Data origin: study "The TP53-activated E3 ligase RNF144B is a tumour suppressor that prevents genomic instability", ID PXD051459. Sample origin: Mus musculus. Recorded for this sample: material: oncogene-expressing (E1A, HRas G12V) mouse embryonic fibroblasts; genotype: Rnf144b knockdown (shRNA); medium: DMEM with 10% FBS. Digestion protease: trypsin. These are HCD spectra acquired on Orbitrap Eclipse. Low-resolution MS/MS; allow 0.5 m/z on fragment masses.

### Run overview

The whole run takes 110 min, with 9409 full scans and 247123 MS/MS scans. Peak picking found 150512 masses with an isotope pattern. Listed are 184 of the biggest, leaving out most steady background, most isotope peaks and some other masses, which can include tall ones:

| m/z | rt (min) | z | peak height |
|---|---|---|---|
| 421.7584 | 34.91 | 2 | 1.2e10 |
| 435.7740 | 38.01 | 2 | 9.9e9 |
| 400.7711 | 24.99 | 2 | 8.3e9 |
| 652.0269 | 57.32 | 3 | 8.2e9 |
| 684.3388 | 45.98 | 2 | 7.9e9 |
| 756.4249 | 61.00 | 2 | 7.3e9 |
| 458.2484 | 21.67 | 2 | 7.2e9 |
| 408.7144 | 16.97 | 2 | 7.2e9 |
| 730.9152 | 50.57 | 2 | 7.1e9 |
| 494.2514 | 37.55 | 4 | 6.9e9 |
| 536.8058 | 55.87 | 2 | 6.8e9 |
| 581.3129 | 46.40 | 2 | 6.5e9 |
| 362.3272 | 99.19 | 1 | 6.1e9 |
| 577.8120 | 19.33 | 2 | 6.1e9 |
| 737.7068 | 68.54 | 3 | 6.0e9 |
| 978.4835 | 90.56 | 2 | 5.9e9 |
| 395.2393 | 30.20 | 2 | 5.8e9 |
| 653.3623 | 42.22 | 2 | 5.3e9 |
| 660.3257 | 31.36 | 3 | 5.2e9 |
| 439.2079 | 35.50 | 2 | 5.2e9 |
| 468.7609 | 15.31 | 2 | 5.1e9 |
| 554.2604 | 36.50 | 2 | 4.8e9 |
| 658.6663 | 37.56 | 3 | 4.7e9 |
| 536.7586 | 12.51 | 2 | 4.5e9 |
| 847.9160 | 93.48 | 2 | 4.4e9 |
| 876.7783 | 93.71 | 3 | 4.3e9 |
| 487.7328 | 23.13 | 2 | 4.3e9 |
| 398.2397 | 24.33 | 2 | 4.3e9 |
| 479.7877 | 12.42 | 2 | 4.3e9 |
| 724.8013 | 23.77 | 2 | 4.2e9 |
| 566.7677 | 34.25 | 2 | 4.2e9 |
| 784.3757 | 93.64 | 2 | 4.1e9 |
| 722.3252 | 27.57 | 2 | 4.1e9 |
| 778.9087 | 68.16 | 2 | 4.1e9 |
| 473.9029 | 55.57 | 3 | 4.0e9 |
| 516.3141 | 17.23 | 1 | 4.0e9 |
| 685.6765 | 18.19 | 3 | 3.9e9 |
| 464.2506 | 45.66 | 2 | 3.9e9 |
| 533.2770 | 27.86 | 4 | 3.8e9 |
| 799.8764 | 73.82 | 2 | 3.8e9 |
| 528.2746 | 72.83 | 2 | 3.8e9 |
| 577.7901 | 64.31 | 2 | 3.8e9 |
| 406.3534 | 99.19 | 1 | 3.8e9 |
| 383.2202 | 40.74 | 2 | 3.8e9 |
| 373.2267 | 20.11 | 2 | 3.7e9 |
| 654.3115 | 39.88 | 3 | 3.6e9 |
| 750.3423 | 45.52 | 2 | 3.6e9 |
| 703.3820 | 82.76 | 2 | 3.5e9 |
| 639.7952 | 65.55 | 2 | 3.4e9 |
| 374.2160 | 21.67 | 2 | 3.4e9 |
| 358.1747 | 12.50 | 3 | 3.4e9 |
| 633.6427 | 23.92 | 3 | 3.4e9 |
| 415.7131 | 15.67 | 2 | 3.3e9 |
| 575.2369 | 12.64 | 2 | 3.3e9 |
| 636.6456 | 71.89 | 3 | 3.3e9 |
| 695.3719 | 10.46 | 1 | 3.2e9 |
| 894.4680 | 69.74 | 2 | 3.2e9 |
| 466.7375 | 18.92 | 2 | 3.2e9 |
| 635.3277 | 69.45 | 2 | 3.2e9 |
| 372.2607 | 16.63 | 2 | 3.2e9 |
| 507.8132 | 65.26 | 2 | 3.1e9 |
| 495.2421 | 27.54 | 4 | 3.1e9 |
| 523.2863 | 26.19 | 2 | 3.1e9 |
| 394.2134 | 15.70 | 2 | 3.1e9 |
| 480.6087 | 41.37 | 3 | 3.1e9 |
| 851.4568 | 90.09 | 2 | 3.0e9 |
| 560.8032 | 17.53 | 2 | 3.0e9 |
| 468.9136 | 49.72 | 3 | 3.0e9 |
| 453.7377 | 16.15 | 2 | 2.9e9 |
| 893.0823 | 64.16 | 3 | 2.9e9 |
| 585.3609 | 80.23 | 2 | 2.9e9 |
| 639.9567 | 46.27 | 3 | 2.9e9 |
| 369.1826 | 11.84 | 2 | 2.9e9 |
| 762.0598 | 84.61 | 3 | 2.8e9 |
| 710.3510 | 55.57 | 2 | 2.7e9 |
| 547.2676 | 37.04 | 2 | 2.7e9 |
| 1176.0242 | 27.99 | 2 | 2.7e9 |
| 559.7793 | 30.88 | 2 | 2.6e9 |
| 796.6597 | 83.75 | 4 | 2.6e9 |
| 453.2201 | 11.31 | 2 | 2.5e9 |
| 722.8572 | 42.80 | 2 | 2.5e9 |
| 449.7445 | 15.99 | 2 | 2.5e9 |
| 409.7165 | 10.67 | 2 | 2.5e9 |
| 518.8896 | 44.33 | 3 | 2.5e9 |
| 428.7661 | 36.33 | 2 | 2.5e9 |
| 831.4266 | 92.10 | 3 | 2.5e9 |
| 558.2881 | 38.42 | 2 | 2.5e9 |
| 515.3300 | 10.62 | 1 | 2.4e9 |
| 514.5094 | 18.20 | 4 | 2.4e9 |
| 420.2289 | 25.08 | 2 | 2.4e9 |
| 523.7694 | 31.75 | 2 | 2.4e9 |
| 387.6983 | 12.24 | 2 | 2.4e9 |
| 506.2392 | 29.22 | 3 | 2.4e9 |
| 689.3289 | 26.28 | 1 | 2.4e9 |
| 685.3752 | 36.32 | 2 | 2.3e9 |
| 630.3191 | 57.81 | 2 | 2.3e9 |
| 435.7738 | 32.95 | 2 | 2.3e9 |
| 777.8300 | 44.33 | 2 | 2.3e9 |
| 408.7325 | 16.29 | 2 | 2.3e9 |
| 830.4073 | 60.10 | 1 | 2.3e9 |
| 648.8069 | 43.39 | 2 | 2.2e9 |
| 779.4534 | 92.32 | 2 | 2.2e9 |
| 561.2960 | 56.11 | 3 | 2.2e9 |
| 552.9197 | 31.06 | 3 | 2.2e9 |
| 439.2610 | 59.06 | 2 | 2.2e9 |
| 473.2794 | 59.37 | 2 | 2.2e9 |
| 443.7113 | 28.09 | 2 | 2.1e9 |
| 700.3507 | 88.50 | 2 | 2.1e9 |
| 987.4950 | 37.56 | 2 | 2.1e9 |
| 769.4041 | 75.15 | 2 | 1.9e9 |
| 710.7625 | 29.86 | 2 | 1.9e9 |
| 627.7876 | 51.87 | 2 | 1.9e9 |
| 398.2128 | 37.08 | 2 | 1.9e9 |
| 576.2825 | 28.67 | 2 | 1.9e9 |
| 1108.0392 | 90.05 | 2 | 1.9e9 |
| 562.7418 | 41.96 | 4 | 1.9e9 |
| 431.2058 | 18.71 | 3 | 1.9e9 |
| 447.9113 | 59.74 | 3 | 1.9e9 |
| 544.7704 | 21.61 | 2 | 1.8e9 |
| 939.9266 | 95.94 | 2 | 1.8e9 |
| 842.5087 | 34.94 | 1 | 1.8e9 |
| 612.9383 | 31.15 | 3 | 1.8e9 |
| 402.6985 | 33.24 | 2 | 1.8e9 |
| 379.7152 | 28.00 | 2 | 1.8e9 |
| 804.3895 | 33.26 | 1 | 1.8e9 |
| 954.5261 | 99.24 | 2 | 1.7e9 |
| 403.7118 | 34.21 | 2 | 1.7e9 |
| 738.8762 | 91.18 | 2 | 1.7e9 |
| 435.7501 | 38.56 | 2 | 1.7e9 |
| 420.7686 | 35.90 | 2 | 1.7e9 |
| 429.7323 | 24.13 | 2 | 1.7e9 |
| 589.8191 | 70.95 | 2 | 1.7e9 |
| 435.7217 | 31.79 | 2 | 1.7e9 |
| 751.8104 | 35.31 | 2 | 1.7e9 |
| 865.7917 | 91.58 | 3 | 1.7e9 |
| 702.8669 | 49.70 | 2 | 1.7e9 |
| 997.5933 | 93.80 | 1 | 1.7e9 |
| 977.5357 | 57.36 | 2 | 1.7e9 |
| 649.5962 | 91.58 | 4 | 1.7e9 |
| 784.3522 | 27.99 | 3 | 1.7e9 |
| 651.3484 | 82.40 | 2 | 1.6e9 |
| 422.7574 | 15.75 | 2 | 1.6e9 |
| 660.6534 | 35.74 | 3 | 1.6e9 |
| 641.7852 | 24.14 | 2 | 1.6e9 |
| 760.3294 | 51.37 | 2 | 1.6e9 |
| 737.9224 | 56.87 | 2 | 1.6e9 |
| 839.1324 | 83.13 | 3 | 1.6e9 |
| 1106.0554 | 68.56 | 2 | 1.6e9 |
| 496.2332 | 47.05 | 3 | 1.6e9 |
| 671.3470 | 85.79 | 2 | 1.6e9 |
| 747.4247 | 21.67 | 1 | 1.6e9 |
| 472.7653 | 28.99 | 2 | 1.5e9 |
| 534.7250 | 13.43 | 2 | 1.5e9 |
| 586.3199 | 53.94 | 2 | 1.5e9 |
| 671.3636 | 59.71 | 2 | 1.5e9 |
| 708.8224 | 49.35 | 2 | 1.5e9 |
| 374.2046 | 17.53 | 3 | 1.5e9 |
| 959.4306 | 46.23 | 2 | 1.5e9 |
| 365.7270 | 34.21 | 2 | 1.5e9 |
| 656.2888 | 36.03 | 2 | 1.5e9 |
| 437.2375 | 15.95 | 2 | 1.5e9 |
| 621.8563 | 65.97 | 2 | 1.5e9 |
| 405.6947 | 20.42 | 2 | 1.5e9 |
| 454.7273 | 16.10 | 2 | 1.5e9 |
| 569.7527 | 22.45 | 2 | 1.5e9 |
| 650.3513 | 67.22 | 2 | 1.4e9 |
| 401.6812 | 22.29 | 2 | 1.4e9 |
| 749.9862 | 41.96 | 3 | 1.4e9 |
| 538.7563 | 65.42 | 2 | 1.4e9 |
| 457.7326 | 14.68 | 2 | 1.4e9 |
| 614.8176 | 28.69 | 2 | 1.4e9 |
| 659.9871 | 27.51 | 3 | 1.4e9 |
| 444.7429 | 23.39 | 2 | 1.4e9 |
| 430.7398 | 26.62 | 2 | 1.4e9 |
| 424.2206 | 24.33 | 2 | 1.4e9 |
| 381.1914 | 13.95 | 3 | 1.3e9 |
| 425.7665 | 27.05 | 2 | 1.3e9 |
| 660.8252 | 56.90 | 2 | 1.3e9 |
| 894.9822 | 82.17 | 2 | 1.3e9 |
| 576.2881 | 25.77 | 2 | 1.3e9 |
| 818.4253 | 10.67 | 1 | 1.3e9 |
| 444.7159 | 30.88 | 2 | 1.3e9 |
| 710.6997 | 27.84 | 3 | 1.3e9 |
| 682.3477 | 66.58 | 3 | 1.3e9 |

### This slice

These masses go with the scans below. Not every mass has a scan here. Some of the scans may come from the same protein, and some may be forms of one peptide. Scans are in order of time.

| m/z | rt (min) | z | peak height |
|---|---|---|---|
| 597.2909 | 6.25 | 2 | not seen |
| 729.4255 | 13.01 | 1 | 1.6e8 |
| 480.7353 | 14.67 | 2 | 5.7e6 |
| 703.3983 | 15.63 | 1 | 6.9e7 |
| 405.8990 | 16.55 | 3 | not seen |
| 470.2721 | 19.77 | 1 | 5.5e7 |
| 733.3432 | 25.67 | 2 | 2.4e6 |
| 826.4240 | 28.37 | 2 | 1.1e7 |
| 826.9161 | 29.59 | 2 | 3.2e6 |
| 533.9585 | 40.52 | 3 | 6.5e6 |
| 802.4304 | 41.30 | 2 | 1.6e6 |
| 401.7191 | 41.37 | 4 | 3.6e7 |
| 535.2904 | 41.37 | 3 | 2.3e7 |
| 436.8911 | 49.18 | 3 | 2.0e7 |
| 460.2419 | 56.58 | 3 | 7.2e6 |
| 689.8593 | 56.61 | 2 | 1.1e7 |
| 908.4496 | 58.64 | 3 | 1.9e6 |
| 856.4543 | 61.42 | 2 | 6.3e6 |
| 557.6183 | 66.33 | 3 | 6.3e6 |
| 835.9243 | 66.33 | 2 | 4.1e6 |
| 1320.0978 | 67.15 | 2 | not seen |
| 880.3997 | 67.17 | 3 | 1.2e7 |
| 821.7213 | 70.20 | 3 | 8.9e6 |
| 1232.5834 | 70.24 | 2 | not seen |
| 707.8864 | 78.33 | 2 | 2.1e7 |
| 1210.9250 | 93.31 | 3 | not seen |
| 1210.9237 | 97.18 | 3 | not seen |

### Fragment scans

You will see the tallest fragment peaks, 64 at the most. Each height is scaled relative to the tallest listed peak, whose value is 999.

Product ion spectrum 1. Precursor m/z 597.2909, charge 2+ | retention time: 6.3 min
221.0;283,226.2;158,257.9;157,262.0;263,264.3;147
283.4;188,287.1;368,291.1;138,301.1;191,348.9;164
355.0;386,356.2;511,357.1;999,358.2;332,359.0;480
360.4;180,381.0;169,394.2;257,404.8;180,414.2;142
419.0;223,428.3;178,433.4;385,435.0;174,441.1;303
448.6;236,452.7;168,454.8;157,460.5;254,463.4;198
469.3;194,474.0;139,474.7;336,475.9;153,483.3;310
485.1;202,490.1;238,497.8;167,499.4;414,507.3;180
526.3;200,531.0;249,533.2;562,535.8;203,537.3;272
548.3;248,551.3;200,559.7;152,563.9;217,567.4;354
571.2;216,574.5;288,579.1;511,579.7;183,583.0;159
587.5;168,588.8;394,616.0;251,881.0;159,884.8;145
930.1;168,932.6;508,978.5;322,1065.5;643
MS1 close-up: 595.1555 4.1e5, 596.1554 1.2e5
Peak assignments: 262.0: y2 +SR | 978.5: y9 | 1065.5: y10 +S | 533.2: y10^2 | 932.6: b9 | 428.3: b4-NH3
Match: KSDNEATVSSR
Certainty: strong, 95%
Source protein: 5'-3' exoribonuclease 1 (Xrn1, P97789)

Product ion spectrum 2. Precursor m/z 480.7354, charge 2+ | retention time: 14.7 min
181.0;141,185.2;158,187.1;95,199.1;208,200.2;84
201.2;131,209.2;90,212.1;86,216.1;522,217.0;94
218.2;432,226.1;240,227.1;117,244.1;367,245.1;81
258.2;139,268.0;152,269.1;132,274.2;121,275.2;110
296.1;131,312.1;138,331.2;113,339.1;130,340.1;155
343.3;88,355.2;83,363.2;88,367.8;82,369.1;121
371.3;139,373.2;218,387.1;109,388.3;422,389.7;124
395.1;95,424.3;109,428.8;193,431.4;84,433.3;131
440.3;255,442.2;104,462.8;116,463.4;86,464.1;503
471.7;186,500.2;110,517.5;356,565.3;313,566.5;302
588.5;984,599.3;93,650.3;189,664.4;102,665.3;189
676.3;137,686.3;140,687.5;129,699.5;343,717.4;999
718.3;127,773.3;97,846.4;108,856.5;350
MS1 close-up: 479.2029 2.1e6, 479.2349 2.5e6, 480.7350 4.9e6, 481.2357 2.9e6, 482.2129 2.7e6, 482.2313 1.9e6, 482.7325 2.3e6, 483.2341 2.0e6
Peak assignments: 218.2: y2 +AK | 331.2: y3 +L | 388.3: y4 +G | 517.5: y5 +E | 588.5: y6 +A | 717.4: y7 +E | 846.4: y8 +E | 244.1: b2 +NE | 373.2: b3 +E | 201.2: y2-NH3 | 226.1: b2-H2O | 355.2: b3-H2O | 216.1: a2 | 471.7: prec-H2O^2 | 718.3: y7 iso1
Match: NEEAEGLAK
Certainty: very strong, 99%
Source protein: Ras-related protein Rab-23 (Rab23, P35288)

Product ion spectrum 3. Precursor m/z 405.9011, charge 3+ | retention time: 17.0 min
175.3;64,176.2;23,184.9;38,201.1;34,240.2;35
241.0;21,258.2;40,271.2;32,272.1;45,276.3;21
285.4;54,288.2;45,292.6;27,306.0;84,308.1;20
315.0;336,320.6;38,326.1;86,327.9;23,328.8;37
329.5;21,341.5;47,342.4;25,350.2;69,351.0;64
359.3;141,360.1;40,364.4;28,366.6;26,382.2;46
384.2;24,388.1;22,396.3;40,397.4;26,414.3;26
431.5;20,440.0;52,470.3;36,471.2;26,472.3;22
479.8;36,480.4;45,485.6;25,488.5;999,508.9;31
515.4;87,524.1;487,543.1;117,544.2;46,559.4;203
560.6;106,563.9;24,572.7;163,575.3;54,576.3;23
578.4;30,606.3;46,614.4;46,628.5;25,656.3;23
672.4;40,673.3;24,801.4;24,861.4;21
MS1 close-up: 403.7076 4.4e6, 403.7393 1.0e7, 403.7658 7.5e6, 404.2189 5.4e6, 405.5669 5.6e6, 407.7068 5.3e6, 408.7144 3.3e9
Peak assignments: 175.3: y1 +R | 288.2: y2 +L | 359.3: y3 +A | 488.5: y4 +E | 559.4: y5 +A | 672.4: y6 +L | 801.4: y7 +E | 285.4: b2 +RK | 414.3: b3 +E | 543.1: b4 +E | 515.4: a4 | 360.1: y3 iso1 | 544.2: b4 iso1
Match: RKEELAEALR at M+1
Certainty: strong, 90%

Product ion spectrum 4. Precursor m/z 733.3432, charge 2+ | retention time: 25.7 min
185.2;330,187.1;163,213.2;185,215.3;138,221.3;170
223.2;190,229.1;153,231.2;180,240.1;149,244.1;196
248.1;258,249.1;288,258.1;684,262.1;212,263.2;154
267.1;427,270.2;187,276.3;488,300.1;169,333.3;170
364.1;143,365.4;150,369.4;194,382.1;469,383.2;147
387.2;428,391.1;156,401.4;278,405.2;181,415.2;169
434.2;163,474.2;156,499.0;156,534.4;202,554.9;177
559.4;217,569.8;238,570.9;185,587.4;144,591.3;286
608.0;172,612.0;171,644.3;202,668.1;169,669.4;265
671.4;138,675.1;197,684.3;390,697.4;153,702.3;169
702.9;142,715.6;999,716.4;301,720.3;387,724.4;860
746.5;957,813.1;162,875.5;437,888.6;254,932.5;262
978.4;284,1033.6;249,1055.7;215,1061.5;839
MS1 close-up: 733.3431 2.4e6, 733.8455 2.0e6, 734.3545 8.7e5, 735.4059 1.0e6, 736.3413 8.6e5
Peak assignments: 276.3: y2 +EK | 405.2: y3 +E | 534.4: y4 +E | 591.3: y5 +G | 720.3: y6 +E | 569.8: y9^2 +RFD | 213.2: b2 +VI | 746.5: b6 | 875.5: b7 +E | 932.5: b8 +G | 1061.5: b9 +E | 387.2: y3-H2O | 702.3: y6-H2O | 185.2: a2 | 724.4: prec-H2O^2
Match: VIDRFDEGEEEK
Certainty: very strong, 99%
Source protein: Protein AATF (Aatf, Q9JKX4)

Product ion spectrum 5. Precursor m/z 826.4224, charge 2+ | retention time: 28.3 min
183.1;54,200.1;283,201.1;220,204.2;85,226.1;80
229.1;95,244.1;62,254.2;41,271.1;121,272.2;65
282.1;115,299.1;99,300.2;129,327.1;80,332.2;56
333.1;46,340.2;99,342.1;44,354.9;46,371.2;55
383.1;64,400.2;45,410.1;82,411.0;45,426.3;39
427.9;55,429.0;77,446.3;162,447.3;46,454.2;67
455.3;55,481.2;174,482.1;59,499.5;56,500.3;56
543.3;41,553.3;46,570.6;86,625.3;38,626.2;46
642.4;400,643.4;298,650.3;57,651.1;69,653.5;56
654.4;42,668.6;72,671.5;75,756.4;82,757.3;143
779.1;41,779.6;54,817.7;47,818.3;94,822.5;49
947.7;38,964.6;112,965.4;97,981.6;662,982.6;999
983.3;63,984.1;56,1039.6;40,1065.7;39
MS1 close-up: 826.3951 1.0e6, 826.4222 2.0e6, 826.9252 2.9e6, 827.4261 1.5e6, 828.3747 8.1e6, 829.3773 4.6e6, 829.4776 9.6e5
Peak assignments: 204.2: y2 +GK | 332.2: y3 +Q | 446.3: y4 +N | 642.4: y6 +PV | 756.4: y7 +N | 981.6: y9 +PQ | 229.1: b2 +EV | 300.2: b3 +A | 671.5: b7 | 964.6: y9-NH3 | 282.1: b3-H2O | 410.1: b4-H2O | 481.2: b5-H2O | 553.3: b6-NH3 | 653.5: b7-H2O | 400.2: a4 | 982.6: a10 | 447.3: y4 iso1 | 482.1: b5-H2O iso1
Match: EVAQAATPQNPVNQGK
Certainty: very strong, 99%
Source protein: G2 and S phase-expressed protein 1 (Gtse1, Q8R080)

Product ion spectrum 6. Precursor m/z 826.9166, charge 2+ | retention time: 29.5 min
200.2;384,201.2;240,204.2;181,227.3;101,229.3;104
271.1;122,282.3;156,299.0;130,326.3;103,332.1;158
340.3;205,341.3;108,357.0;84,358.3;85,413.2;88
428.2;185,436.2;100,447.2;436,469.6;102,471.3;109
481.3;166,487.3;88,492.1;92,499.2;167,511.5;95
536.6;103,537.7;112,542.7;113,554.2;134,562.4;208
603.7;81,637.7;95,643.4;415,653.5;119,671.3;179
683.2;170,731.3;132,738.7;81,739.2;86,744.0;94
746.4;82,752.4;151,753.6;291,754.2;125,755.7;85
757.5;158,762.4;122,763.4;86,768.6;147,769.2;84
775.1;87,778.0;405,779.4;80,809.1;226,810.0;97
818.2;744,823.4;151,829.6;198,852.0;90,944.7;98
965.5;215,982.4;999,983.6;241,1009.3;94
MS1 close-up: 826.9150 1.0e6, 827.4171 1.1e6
Against scan 5, this peptide measures about 0.99 Da heavier. Shared peaks include that scan's b7, y2 and y3.
Peak assignments: 204.2: y2 +GK | 332.1: y3 +Q | 447.2: y4 +N[Deamidated] | 643.4: y6 +PV | 757.5: y7 +N | 982.4: y9 +PQ | 762.4: y15^2 | 428.2: b4 | 499.2: b5 +A | 671.3: b7 +AT | 965.5: y9-NH3 | 481.3: b5-H2O | 471.3: a5 | 818.2: prec-H2O^2
Match: EVAQAATPQNPVN[Deamidated]QGK
Certainty: strong, 90%
Source protein: G2 and S phase-expressed protein 1 (Gtse1, Q8R080)

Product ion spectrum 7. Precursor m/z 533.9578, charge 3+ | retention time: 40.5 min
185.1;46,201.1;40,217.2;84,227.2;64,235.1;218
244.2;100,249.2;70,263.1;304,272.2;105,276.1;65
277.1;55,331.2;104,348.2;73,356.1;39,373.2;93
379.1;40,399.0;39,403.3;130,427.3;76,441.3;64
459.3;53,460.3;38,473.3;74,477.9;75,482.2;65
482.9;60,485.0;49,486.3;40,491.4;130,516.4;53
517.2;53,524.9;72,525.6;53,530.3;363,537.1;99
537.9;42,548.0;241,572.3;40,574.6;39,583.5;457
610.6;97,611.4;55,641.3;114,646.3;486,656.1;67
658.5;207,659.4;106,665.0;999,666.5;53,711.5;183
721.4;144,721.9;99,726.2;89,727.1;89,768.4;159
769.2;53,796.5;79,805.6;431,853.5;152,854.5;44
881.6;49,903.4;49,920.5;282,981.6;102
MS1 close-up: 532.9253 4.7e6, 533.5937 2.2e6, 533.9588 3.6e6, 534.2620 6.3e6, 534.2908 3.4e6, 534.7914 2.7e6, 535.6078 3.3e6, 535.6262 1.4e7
Peak assignments: 473.3: y4 | 572.3: y5 +V | 796.5: y7 +HS | 399.0: y7^2 | 853.5: y8 +G | 427.3: y8^2 | 981.6: y9 +Q | 491.4: y9^2 | 548.0: y10^2 +L | 583.5: y11^2 +A | 665.0: y12^2 +Y | 721.4: y13^2 +I | 272.2: b3 +SAI | 244.2: a3 | 854.5: y8 iso1
Match: SAIYALQGHSVAVQR
Certainty: very strong, 99%
Source protein: Superkiller complex protein 3 (Skic3, F8VPK0)

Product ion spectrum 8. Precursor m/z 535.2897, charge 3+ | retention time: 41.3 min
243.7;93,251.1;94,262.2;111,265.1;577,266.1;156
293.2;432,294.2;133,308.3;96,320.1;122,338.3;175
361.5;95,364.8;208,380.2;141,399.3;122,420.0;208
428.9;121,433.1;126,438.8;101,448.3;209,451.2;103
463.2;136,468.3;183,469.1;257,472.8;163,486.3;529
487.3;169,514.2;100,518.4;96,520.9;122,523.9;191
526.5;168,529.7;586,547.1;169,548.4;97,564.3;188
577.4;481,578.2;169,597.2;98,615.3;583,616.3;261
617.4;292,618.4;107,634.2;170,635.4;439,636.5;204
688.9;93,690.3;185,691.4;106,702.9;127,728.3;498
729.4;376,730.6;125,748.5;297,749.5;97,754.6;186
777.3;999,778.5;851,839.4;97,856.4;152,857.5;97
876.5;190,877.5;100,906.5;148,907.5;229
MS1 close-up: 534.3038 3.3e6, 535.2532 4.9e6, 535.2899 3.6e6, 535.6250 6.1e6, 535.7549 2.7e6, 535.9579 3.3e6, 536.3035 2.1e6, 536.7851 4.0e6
Peak assignments: 262.2: y2 +SR | 399.3: y3 +H | 486.3: y4 +S | 615.3: y5 +E | 308.3: y5^2 | 728.3: y6 +I | 856.4: y7 +Q | 428.9: y7^2 | 520.9: y9^2 +AL | 577.4: y10^2 +L | 451.2: b4 | 564.3: b5 +L | 635.4: b6 +A | 748.5: b7 +L | 876.5: b8 +Q | 438.8: b8^2 | 468.3: y4-H2O | 617.4: b6-H2O | 529.7: prec-H2O^3 | 487.3: y4 iso1 | 616.3: y5 iso1 | 618.4: b6-H2O iso1 | 636.5: b6 iso1 | 749.5: b7 iso1 | 857.5: y7 iso1 | 877.5: b8 iso1
Match: EAHLLALQIESHSR
Certainty: very strong, 99%
Source protein: G2 and S phase-expressed protein 1 (Gtse1, Q8R080)

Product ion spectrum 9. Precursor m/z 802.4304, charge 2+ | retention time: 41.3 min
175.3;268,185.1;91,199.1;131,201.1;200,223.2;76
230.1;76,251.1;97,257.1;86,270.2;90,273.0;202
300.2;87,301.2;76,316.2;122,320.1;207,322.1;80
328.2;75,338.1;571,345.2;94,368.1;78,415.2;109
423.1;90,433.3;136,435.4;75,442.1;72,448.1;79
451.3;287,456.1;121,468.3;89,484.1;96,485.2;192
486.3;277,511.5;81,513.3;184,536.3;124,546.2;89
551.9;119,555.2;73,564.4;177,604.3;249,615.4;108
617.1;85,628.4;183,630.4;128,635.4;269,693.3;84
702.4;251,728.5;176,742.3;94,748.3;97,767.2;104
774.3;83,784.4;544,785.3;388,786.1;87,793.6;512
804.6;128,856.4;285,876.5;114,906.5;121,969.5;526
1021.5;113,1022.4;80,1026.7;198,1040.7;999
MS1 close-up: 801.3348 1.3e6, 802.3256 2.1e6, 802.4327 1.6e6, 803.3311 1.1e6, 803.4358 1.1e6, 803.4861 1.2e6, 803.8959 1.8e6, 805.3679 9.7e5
The same neutral mass as scan 8, at another charge and at about the same time. The peaks in common include that scan's b5, b6, b7, b8, y4, y5, y6 and y7.
Peak assignments: 486.3: y4 | 615.4: y5 +E | 728.5: y6 +I | 856.4: y7 +Q | 969.5: y8 +L | 1040.7: y9 +A | 702.4: y12^2 +HLL | 201.1: b2 +EA | 338.1: b3 +H | 451.3: b4 +L | 564.4: b5 +L | 635.4: b6 +A | 748.3: b7 +L | 876.5: b8 +Q | 320.1: b3-H2O | 433.3: b4-H2O | 536.3: a5 | 793.6: prec-H2O^2
Match: EAHLLALQIESHSR
Certainty: very strong, 99%
Source protein: G2 and S phase-expressed protein 1 (Gtse1, Q8R080)

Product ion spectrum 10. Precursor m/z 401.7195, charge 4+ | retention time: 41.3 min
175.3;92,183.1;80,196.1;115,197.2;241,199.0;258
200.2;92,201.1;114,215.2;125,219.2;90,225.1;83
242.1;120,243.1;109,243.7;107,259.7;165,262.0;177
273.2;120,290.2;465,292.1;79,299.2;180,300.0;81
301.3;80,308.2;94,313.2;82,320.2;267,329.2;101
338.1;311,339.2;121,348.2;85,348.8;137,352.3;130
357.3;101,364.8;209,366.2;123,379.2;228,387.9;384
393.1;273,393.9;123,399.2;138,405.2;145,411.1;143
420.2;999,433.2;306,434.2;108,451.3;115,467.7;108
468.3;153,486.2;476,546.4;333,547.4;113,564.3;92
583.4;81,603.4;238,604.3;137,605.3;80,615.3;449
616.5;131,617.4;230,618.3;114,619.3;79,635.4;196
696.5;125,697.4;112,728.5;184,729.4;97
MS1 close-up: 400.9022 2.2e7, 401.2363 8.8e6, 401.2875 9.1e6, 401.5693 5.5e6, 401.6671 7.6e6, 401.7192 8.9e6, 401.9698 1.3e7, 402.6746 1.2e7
Same neutral mass as scan 8, in a different charge state and at about the same time. Recurring here: scan 8's b4, b5, b6, y2, y3, y4, y5 and y6.
Peak assignments: 262.0: y2 +SR | 399.2: y3 +H | 486.2: y4 +S | 615.3: y5 +E | 728.5: y6 +I | 201.1: b2 +EA | 338.1: b3 +H | 451.3: b4 +L | 564.3: b5 +L | 635.4: b6 +A | 603.4: b11^2 | 183.1: b2-H2O | 433.2: b4-H2O | 546.4: b5-H2O | 434.2: b4-H2O iso1 | 547.4: b5-H2O iso1 | 616.5: y5 iso1 | 729.4: y6 iso1
Match: EAHLLALQIESHSR
Certainty: very strong, 99%
Source protein: G2 and S phase-expressed protein 1 (Gtse1, Q8R080)

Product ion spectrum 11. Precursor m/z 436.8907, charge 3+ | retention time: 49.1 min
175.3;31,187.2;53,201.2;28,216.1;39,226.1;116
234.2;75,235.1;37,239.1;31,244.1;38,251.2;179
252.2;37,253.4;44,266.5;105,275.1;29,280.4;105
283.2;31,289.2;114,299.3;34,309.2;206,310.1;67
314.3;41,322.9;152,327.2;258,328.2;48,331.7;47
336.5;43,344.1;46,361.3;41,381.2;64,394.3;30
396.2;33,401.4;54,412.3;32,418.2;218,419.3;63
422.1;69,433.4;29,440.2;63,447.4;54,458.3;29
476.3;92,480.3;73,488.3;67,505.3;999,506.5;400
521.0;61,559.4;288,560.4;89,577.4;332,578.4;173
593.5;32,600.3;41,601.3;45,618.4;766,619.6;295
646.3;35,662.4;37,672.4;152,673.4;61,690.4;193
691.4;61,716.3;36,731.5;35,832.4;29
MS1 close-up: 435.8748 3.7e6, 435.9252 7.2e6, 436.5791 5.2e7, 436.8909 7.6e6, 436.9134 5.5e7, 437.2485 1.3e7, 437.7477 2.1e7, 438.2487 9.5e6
Peak assignments: 175.3: y1 +R | 505.3: y8^2 | 577.4: b5 | 289.2: b5^2 | 690.4: b6 +L | 280.4: b5-H2O^2 | 691.4: b6 iso1
Match: AVENYLIQ[Deamidated]MAR
Certainty: very weak, 35%
Not ruled out: AVEN[Deamidated]YLIQMAR, very weak, 15%; AVENYLIQMAR at M+1, very weak, 10%
Source protein: Programmed cell death protein 5 (Pdcd5, P56812), if the peptide is right

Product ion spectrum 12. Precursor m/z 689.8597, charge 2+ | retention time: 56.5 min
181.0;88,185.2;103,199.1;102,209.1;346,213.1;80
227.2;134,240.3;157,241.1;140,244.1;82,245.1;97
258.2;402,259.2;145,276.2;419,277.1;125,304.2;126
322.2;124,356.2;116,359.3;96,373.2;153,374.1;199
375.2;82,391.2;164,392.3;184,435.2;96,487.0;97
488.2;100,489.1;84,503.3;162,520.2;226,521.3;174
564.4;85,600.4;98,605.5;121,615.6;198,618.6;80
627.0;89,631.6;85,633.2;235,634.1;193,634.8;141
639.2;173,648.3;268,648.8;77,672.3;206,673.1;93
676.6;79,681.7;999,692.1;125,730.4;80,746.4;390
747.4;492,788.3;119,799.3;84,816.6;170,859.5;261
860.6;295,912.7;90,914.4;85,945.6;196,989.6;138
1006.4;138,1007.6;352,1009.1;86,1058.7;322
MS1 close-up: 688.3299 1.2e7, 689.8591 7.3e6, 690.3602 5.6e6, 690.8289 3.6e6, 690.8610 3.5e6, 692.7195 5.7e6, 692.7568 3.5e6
Peak assignments: 276.2: y2 +EK | 391.2: y3 +D | 633.2: y5 +LE | 746.4: y6 +L | 1006.4: y8 +FL | 258.2: b2 +KE | 373.2: b3 +D | 356.2: b3-NH3 | 503.3: b4-NH3 | 520.2: y4 or b4 | 859.5: y7 or b7 | 681.7: prec-NH3^2
Match: KEDFLLLEDEK
Certainty: very strong, 99%
Source protein: G2 and S phase-expressed protein 1 (Gtse1, Q8R080)

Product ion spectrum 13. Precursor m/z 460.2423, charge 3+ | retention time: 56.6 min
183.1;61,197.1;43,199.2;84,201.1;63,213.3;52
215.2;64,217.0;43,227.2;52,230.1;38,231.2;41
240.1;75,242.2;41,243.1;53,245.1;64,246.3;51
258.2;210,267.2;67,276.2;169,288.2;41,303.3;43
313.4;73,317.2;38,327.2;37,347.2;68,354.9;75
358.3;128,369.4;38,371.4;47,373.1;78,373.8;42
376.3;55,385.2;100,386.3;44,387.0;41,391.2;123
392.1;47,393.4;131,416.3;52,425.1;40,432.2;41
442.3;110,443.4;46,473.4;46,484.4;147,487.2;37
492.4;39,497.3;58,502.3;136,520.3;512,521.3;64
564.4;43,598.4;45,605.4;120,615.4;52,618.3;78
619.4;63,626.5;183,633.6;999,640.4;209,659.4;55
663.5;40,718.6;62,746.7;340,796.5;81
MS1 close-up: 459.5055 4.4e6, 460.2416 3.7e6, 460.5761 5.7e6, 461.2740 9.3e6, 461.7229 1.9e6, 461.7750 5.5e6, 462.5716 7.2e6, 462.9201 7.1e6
The same neutral mass as scan 12, in a different charge state and at about the same time. Recurring here: that scan's b2, y2 and y3.
Peak assignments: 276.2: y2 +EK | 391.2: y3 +D | 258.2: b2 +KE | 502.3: b4-H2O or y4-H2O | 520.3: y4 or b4 | 633.6: y5 or b5 | 746.7: b6 or y6
Match: KEDFLLLEDEK
Certainty: very strong, 99%
Source protein: G2 and S phase-expressed protein 1 (Gtse1, Q8R080)

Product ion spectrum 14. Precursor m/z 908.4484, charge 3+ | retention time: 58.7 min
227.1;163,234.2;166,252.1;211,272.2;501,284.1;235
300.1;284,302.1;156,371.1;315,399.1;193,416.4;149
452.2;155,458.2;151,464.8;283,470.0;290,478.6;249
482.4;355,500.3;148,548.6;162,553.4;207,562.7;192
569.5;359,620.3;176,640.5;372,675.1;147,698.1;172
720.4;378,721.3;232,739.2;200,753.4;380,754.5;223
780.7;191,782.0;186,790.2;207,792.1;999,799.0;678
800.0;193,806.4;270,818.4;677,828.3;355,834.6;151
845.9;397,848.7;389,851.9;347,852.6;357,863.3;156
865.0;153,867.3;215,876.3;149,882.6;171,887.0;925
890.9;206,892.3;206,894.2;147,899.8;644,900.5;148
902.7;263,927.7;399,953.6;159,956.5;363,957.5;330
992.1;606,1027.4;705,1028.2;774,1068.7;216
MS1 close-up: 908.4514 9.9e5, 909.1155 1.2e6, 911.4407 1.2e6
Peak assignments: 234.2: y2 +SK | 720.4: y8 | 834.6: y9 +N | 482.4: y10^2 +E | 792.1: y17^2 | 848.7: y18^2 +L | 892.3: y19^2 +S | 927.7: y20^2 +A | 992.1: y21^2 +E | 1027.4: y22^2 +A | 818.4: y26^3 | 851.9: y27^3 +T | 272.2: b3 +IGT | 845.9: b18^2 | 553.4: b6-H2O or y12^2 | 902.7: prec-H2O^3 | 721.3: y8 iso1
Match: IGTPAMVAEASLPVHSGAAENPGTSGSSK
Certainty: very strong, 99%
Source protein: Armadillo repeat-containing X-linked protein 2 (Armcx2, Q6A058)

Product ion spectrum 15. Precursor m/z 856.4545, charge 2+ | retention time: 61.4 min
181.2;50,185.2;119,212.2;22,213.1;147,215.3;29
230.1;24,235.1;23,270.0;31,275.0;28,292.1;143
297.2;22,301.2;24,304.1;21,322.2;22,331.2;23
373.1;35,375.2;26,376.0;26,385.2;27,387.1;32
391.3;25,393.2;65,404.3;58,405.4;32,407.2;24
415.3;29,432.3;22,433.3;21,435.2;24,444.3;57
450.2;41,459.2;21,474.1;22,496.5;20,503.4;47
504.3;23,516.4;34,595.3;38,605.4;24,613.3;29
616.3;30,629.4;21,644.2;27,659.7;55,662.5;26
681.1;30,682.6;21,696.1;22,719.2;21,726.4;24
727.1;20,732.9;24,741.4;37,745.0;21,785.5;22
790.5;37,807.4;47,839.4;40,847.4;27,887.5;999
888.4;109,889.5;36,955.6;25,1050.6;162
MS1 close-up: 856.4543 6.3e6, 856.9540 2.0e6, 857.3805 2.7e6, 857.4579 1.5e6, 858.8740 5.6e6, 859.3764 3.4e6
Peak assignments: 404.3: y4 | 503.4: y5 +V | 616.3: y6 +I | 790.5: y8 +SS | 887.5: y9 +P | 1050.6: y10 +Y | 213.1: b2 +IV | 605.4: b5 +YQT | 662.5: b6 +G | 807.4: b7-H2O | 185.2: a2 | 888.4: y9 iso1
Match: IVYQTGYPSSIVSAAR
Certainty: very strong, 99%
Source protein: Superkiller complex protein 3 (Skic3, F8VPK0)

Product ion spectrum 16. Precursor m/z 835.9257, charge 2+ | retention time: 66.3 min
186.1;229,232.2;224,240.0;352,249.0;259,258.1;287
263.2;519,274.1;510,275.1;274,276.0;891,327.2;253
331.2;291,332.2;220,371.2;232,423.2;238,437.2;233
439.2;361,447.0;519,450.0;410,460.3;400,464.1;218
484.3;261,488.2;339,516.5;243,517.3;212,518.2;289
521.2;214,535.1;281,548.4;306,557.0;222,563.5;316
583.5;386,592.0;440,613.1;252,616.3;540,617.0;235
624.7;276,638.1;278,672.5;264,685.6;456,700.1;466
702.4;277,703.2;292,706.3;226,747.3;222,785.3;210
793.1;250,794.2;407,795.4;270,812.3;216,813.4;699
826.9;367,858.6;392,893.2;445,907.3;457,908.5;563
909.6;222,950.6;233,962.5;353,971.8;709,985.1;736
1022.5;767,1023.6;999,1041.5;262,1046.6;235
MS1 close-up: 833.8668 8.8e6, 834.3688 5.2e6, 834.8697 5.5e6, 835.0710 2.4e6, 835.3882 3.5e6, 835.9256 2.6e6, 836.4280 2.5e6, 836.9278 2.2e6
Peak assignments: 276.0: y2 +EK | 488.2: y4 +IV | 858.6: y8 | 971.8: y9 +I | 450.0: b4 | 700.1: b6 +LH | 813.4: b7 +I | 1041.5: b9 +LD | 557.0: b10^2 +A | 258.1: y2-H2O | 535.1: a5 | 826.9: prec-H2O^2
Match: SSC[Carbamidomethyl]DLHILDAAIVEK
Certainty: very strong, 99%
Source protein: 5'-3' exoribonuclease 1 (Xrn1, P97789)

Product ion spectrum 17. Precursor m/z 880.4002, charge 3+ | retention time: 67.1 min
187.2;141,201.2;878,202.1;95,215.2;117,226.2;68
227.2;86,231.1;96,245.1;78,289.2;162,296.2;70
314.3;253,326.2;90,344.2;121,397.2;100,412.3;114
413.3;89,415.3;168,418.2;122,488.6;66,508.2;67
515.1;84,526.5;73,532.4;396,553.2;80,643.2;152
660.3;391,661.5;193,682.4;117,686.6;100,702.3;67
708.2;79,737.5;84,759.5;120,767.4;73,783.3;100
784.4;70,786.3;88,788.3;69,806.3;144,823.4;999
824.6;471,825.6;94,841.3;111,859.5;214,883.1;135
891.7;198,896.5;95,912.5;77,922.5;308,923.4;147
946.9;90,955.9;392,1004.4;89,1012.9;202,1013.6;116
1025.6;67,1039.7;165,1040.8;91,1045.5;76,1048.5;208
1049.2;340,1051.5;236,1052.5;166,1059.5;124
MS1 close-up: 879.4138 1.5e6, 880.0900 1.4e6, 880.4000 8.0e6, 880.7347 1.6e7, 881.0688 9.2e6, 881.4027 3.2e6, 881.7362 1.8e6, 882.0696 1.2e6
Peak assignments: 289.2: y2 +NR | 418.2: y3 +E | 532.4: y4 +N | 660.3: y5 +Q | 823.4: y6 +Y | 412.3: y6^2 | 922.5: y7 +V | 1051.5: y8 +E | 891.7: y14^2 | 955.9: y16^2 +AG | 1012.9: y17^2 +D | 1048.5: y18^2 +A | 201.2: b2 +SL | 314.3: b3 +L | 415.3: b4 +T | 737.5: b14^2 | 859.5: b16^2 +DE | 296.2: b3-H2O | 397.2: b4-H2O | 1045.5: b19-H2O^2 | 702.3: a7 | 661.5: y5 iso1 | 824.6: y6 iso1 | 923.4: y7 iso1 | 1052.5: y8 iso1
Match: SLLTEADAGHTEFTDEVYQNENR
Certainty: very strong, 99%
Source protein: Myoferlin (Myof, Q69ZN7)

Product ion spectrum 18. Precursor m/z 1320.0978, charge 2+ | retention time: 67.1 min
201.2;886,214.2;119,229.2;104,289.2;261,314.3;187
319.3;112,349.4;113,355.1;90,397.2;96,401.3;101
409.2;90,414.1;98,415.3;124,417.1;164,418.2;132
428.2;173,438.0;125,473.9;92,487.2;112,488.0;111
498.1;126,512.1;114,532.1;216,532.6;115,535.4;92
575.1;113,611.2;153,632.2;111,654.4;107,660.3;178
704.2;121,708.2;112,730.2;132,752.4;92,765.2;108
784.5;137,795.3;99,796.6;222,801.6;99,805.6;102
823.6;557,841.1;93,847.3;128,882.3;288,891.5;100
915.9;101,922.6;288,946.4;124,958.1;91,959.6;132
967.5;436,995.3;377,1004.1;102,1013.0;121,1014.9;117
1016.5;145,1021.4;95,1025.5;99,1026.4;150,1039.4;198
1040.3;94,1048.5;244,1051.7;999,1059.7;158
Same neutral mass as scan 17, in a different charge state and at about the same time. The peaks in common include scan 17's y2, y4, y5, y6, y7, y8, y14^2 and y17^2.
Peak assignments: 289.2: y2 +NR | 532.1: y4 +NE | 660.3: y5 +Q | 823.6: y6 +Y | 922.6: y7 +V | 1051.7: y8 +E | 891.5: y14^2 | 1013.0: y17^2 +DAG | 201.2: b2 +SL | 314.3: b3 +L | 415.3: b4 +T | 730.2: b7 +EAD | 801.6: b8 +A | 995.3: b10 +GH | 397.2: b4-H2O | 967.5: a10
Match: SLLTEADAGHTEFTDEVYQNENR
Certainty: very strong, 99%
Source protein: Myoferlin (Myof, Q69ZN7)

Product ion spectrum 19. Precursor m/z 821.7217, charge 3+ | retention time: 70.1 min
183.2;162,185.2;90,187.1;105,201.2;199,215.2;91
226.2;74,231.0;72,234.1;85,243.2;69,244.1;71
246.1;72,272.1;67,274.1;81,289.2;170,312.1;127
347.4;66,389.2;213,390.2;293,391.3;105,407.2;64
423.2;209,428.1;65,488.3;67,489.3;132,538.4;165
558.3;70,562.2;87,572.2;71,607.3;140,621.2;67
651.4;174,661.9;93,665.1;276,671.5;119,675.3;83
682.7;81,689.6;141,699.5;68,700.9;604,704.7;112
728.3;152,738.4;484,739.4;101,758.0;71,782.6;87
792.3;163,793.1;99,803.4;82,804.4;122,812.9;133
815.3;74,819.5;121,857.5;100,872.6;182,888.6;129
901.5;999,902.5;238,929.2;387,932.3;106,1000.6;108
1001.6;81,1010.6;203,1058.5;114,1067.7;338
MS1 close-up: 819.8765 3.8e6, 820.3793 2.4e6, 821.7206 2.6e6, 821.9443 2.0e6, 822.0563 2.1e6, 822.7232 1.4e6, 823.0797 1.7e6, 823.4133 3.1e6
Peak assignments: 423.2: y3 +FTR | 538.4: y4 +D | 651.4: y5 +I | 738.4: y6 +S | 901.5: y7 +Y | 1000.6: y8 +V | 728.3: y12^2 | 792.3: y13^2 +K | 872.6: y14^2 +C[Carbamidomethyl] | 929.2: y15^2 +L | 1010.6: y16^2 +Y | 1067.7: y17^2 +N | 201.2: b2 +VT | 607.3: b5 +ENY | 675.3: b11^2 | 183.2: b2-H2O | 312.1: b3-H2O | 739.4: y6 iso1 | 902.5: y7 iso1 | 1001.6: y8 iso1
Match: VTENYLC[Carbamidomethyl]KPEDNVYSIDFTR
Certainty: very strong, 99%
Source protein: Protein unc-119 homolog B (Unc119b, Q8C4B4)

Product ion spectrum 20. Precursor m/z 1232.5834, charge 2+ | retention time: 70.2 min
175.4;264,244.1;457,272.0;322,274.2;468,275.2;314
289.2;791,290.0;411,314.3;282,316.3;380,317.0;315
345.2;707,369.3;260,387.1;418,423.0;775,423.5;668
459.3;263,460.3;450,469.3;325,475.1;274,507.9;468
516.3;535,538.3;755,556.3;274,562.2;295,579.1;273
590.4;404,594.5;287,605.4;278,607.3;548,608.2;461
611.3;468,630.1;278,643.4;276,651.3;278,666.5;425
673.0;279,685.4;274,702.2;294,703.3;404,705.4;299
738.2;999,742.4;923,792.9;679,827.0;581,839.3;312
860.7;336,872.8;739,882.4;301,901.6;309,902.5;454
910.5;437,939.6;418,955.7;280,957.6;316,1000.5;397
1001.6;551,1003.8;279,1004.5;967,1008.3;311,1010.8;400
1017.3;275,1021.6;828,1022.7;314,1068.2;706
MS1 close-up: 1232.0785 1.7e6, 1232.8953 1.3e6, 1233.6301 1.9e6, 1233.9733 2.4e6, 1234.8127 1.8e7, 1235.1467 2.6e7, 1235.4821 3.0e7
Peak assignments: 175.4: y1 +R | 423.0: y3 +FT | 538.3: y4 +D | 651.3: y5 +I | 738.2: y6 +S | 901.6: y7 +Y | 1000.5: y8 +V | 607.3: b5 | 1008.3: b8 +LC[Carbamidomethyl]K | 702.2: b6-H2O | 579.1: a5
Match: VTENYLC[Carbamidomethyl]KPEDNVYSIDFTR at M+1
Certainty: strong, 85%
Not ruled out: VTENYLC[Carbamidomethyl]KPEDN[Deamidated]VYSIDFTR, very weak, 15%
Either deamidation, or the instrument picked a heavier isotope.
Source protein: Protein unc-119 homolog B (Unc119b, Q8C4B4)

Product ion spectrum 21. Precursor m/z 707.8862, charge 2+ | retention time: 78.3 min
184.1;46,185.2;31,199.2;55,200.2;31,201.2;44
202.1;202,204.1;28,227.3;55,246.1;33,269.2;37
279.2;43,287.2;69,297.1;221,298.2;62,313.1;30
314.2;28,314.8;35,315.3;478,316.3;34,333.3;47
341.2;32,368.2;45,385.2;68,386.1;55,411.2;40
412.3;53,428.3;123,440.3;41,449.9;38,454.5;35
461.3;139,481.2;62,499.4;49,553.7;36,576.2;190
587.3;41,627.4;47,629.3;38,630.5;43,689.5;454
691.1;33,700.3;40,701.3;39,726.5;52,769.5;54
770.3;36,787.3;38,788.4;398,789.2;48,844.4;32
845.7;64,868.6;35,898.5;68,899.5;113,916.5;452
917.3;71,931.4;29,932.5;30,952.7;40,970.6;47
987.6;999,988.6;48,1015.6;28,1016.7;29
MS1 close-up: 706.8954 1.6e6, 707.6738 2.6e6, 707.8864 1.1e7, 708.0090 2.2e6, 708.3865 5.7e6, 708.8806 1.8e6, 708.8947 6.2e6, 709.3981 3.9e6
Peak assignments: 333.3: y3 +SAR | 461.3: y4 +Q | 576.2: y5 +D | 689.5: y6 +L | 788.4: y7 +V | 916.5: y8 +Q | 987.6: y9 +A | 202.1: b2 +NS | 315.3: b3 +I | 428.3: b4 +L | 499.4: b5 +A | 627.4: b6 +Q | 726.5: b7 +V | 898.5: y8-H2O | 899.5: y8-NH3 | 970.6: y9-NH3 | 184.1: b2-H2O | 297.1: b3-H2O | 287.2: a3 | 988.6: y9 iso1
Match: NSILAQVLDQSAR
Certainty: very strong, 99%
Source protein: Programmed cell death protein 5 (Pdcd5, P56812)

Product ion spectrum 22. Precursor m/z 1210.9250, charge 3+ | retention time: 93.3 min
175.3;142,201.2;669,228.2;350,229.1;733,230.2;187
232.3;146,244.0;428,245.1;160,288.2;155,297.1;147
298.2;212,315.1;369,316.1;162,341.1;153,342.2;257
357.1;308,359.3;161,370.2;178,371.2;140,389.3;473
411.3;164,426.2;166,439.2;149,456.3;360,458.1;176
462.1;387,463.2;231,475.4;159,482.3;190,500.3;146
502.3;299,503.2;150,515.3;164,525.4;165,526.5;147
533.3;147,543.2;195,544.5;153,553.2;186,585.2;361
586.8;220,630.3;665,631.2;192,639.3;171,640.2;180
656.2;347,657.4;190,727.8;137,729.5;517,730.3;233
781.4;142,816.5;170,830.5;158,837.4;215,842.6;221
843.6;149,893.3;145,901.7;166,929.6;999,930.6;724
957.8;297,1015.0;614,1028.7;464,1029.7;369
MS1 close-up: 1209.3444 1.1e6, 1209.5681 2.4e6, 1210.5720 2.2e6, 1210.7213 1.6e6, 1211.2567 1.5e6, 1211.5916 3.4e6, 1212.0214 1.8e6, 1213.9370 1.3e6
Peak assignments: 288.2: y2 +LR | 389.3: y3 +T | 502.3: y4 +L | 630.3: y5 +Q | 729.5: y6 +V | 842.6: y7 +L | 929.6: y8 +S | 1028.7: y9 +V | 957.8: y17^2 | 1015.0: y18^2 +N | 229.1: b2 +DL | 342.2: b3 +I | 456.3: b4 +N | 585.2: b5 +E | 656.2: b6 +A | 816.5: b7 +C[Carbamidomethyl] | 439.2: b4-NH3 | 639.3: b6-NH3 | 201.2: a2 | 631.2: y5 iso1 | 657.4: b6 iso1 | 730.3: y6 iso1 | 843.6: y7 iso1 | 930.6: y8 iso1 | 1029.7: y9 iso1
Match: DLINEAC[Carbamidomethyl]WDVSSGGVNLQSMDSSHVSLVQLTLR
Certainty: very strong, 99%
Source protein: Proliferating cell nuclear antigen (Pcna, P17918)

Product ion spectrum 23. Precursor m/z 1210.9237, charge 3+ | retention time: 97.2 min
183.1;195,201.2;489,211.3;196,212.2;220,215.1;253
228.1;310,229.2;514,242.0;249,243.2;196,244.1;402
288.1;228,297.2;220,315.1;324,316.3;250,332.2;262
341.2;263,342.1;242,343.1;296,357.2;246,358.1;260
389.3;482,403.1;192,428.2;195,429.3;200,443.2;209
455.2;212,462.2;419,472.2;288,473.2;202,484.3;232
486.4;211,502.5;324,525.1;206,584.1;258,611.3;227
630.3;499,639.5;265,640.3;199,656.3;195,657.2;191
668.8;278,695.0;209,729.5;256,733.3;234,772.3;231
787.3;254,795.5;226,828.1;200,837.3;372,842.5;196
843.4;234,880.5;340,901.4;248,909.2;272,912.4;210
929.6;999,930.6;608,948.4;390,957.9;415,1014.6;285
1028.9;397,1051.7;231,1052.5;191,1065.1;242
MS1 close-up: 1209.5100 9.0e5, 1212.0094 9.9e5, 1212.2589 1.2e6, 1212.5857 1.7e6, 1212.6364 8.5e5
Same precursor as scan 22, but 4 min later. The peaks in common include that scan's y3, y4, y5, y6, y7, y8, y9 and y17^2.
Peak assignments: 288.1: y2 +LR | 389.3: y3 +T | 502.5: y4 +L | 630.3: y5 +Q | 729.5: y6 +V | 842.5: y7 +L | 929.6: y8 +S | 1028.9: y9 +V | 837.3: y15^2 | 901.4: y16^2 +Q | 957.9: y17^2 +L | 229.2: b2 +DL | 656.3: b6 | 484.3: y4-H2O | 201.2: a2 | 1014.6: y18^2 or b19-H2O^2 | 930.6: y8 iso1
Match: DLINEAC[Carbamidomethyl]WDVSSGGVNLQSMDSSHVSLVQLTLR
Certainty: strong, 90%
Source protein: Proliferating cell nuclear antigen (Pcna, P17918)

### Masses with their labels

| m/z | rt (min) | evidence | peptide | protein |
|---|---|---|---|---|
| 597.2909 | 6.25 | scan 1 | KSDNEATVSSR | Xrn1 |
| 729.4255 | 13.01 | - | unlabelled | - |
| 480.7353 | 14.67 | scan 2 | NEEAEGLAK | Rab23 |
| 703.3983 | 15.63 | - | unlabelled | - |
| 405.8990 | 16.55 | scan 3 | RKEELAEALR at M+1 | - |
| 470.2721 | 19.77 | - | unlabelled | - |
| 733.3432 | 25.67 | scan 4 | VIDRFDEGEEEK | Aatf |
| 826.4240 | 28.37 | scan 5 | EVAQAATPQNPVNQGK | Gtse1 |
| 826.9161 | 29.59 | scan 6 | EVAQAATPQNPVN[Deamidated]QGK | Gtse1 |
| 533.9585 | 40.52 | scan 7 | SAIYALQGHSVAVQR | Skic3 |
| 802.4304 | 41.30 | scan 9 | EAHLLALQIESHSR | Gtse1 |
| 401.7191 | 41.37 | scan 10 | EAHLLALQIESHSR | Gtse1 |
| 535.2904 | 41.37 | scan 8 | EAHLLALQIESHSR | Gtse1 |
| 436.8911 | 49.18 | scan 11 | AVENYLIQ[Deamidated]MAR (only a guess) | Pdcd5, if the peptide is right |
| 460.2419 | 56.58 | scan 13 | KEDFLLLEDEK | Gtse1 |
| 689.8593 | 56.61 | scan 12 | KEDFLLLEDEK | Gtse1 |
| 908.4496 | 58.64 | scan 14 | IGTPAMVAEASLPVHSGAAENPGTSGSSK | Armcx2 |
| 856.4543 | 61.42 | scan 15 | IVYQTGYPSSIVSAAR | Skic3 |
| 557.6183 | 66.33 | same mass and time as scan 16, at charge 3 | SSC[Carbamidomethyl]DLHILDAAIVEK | Xrn1 |
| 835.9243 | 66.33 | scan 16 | SSC[Carbamidomethyl]DLHILDAAIVEK | Xrn1 |
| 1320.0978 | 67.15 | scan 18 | SLLTEADAGHTEFTDEVYQNENR | Myof |
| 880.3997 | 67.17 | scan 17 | SLLTEADAGHTEFTDEVYQNENR | Myof |
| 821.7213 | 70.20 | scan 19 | VTENYLC[Carbamidomethyl]KPEDNVYSIDFTR | Unc119b |
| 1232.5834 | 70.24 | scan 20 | VTENYLC[Carbamidomethyl]KPEDNVYSIDFTR at M+1 | Unc119b |
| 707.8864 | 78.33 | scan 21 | NSILAQVLDQSAR | Pdcd5 |
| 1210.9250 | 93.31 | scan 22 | DLINEAC[Carbamidomethyl]WDVSSGGVNLQSMDSSHVSLVQLTLR | Pcna |
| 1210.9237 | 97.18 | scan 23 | DLINEAC[Carbamidomethyl]WDVSSGGVNLQSMDSSHVSLVQLTLR | Pcna |

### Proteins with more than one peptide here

- Scans 1 and 16: 2 peptides of 5'-3' exoribonuclease 1 (Xrn1, P97789). These scans cover residues 1045-1059 and 1414-1424 of its 1719 residues.
- Scans 5, 6, 8, 9, 10, 12 and 13: 3 peptides of G2 and S phase-expressed protein 1 (Gtse1, Q8R080). These scans cover residues 7-17, 86-99 and 101-116 of its 741 residues.
- Scans 7 and 15: 2 peptides of Superkiller complex protein 3 (Skic3, F8VPK0). These scans cover residues 1165-1179 and 1507-1522 of its 1563 residues.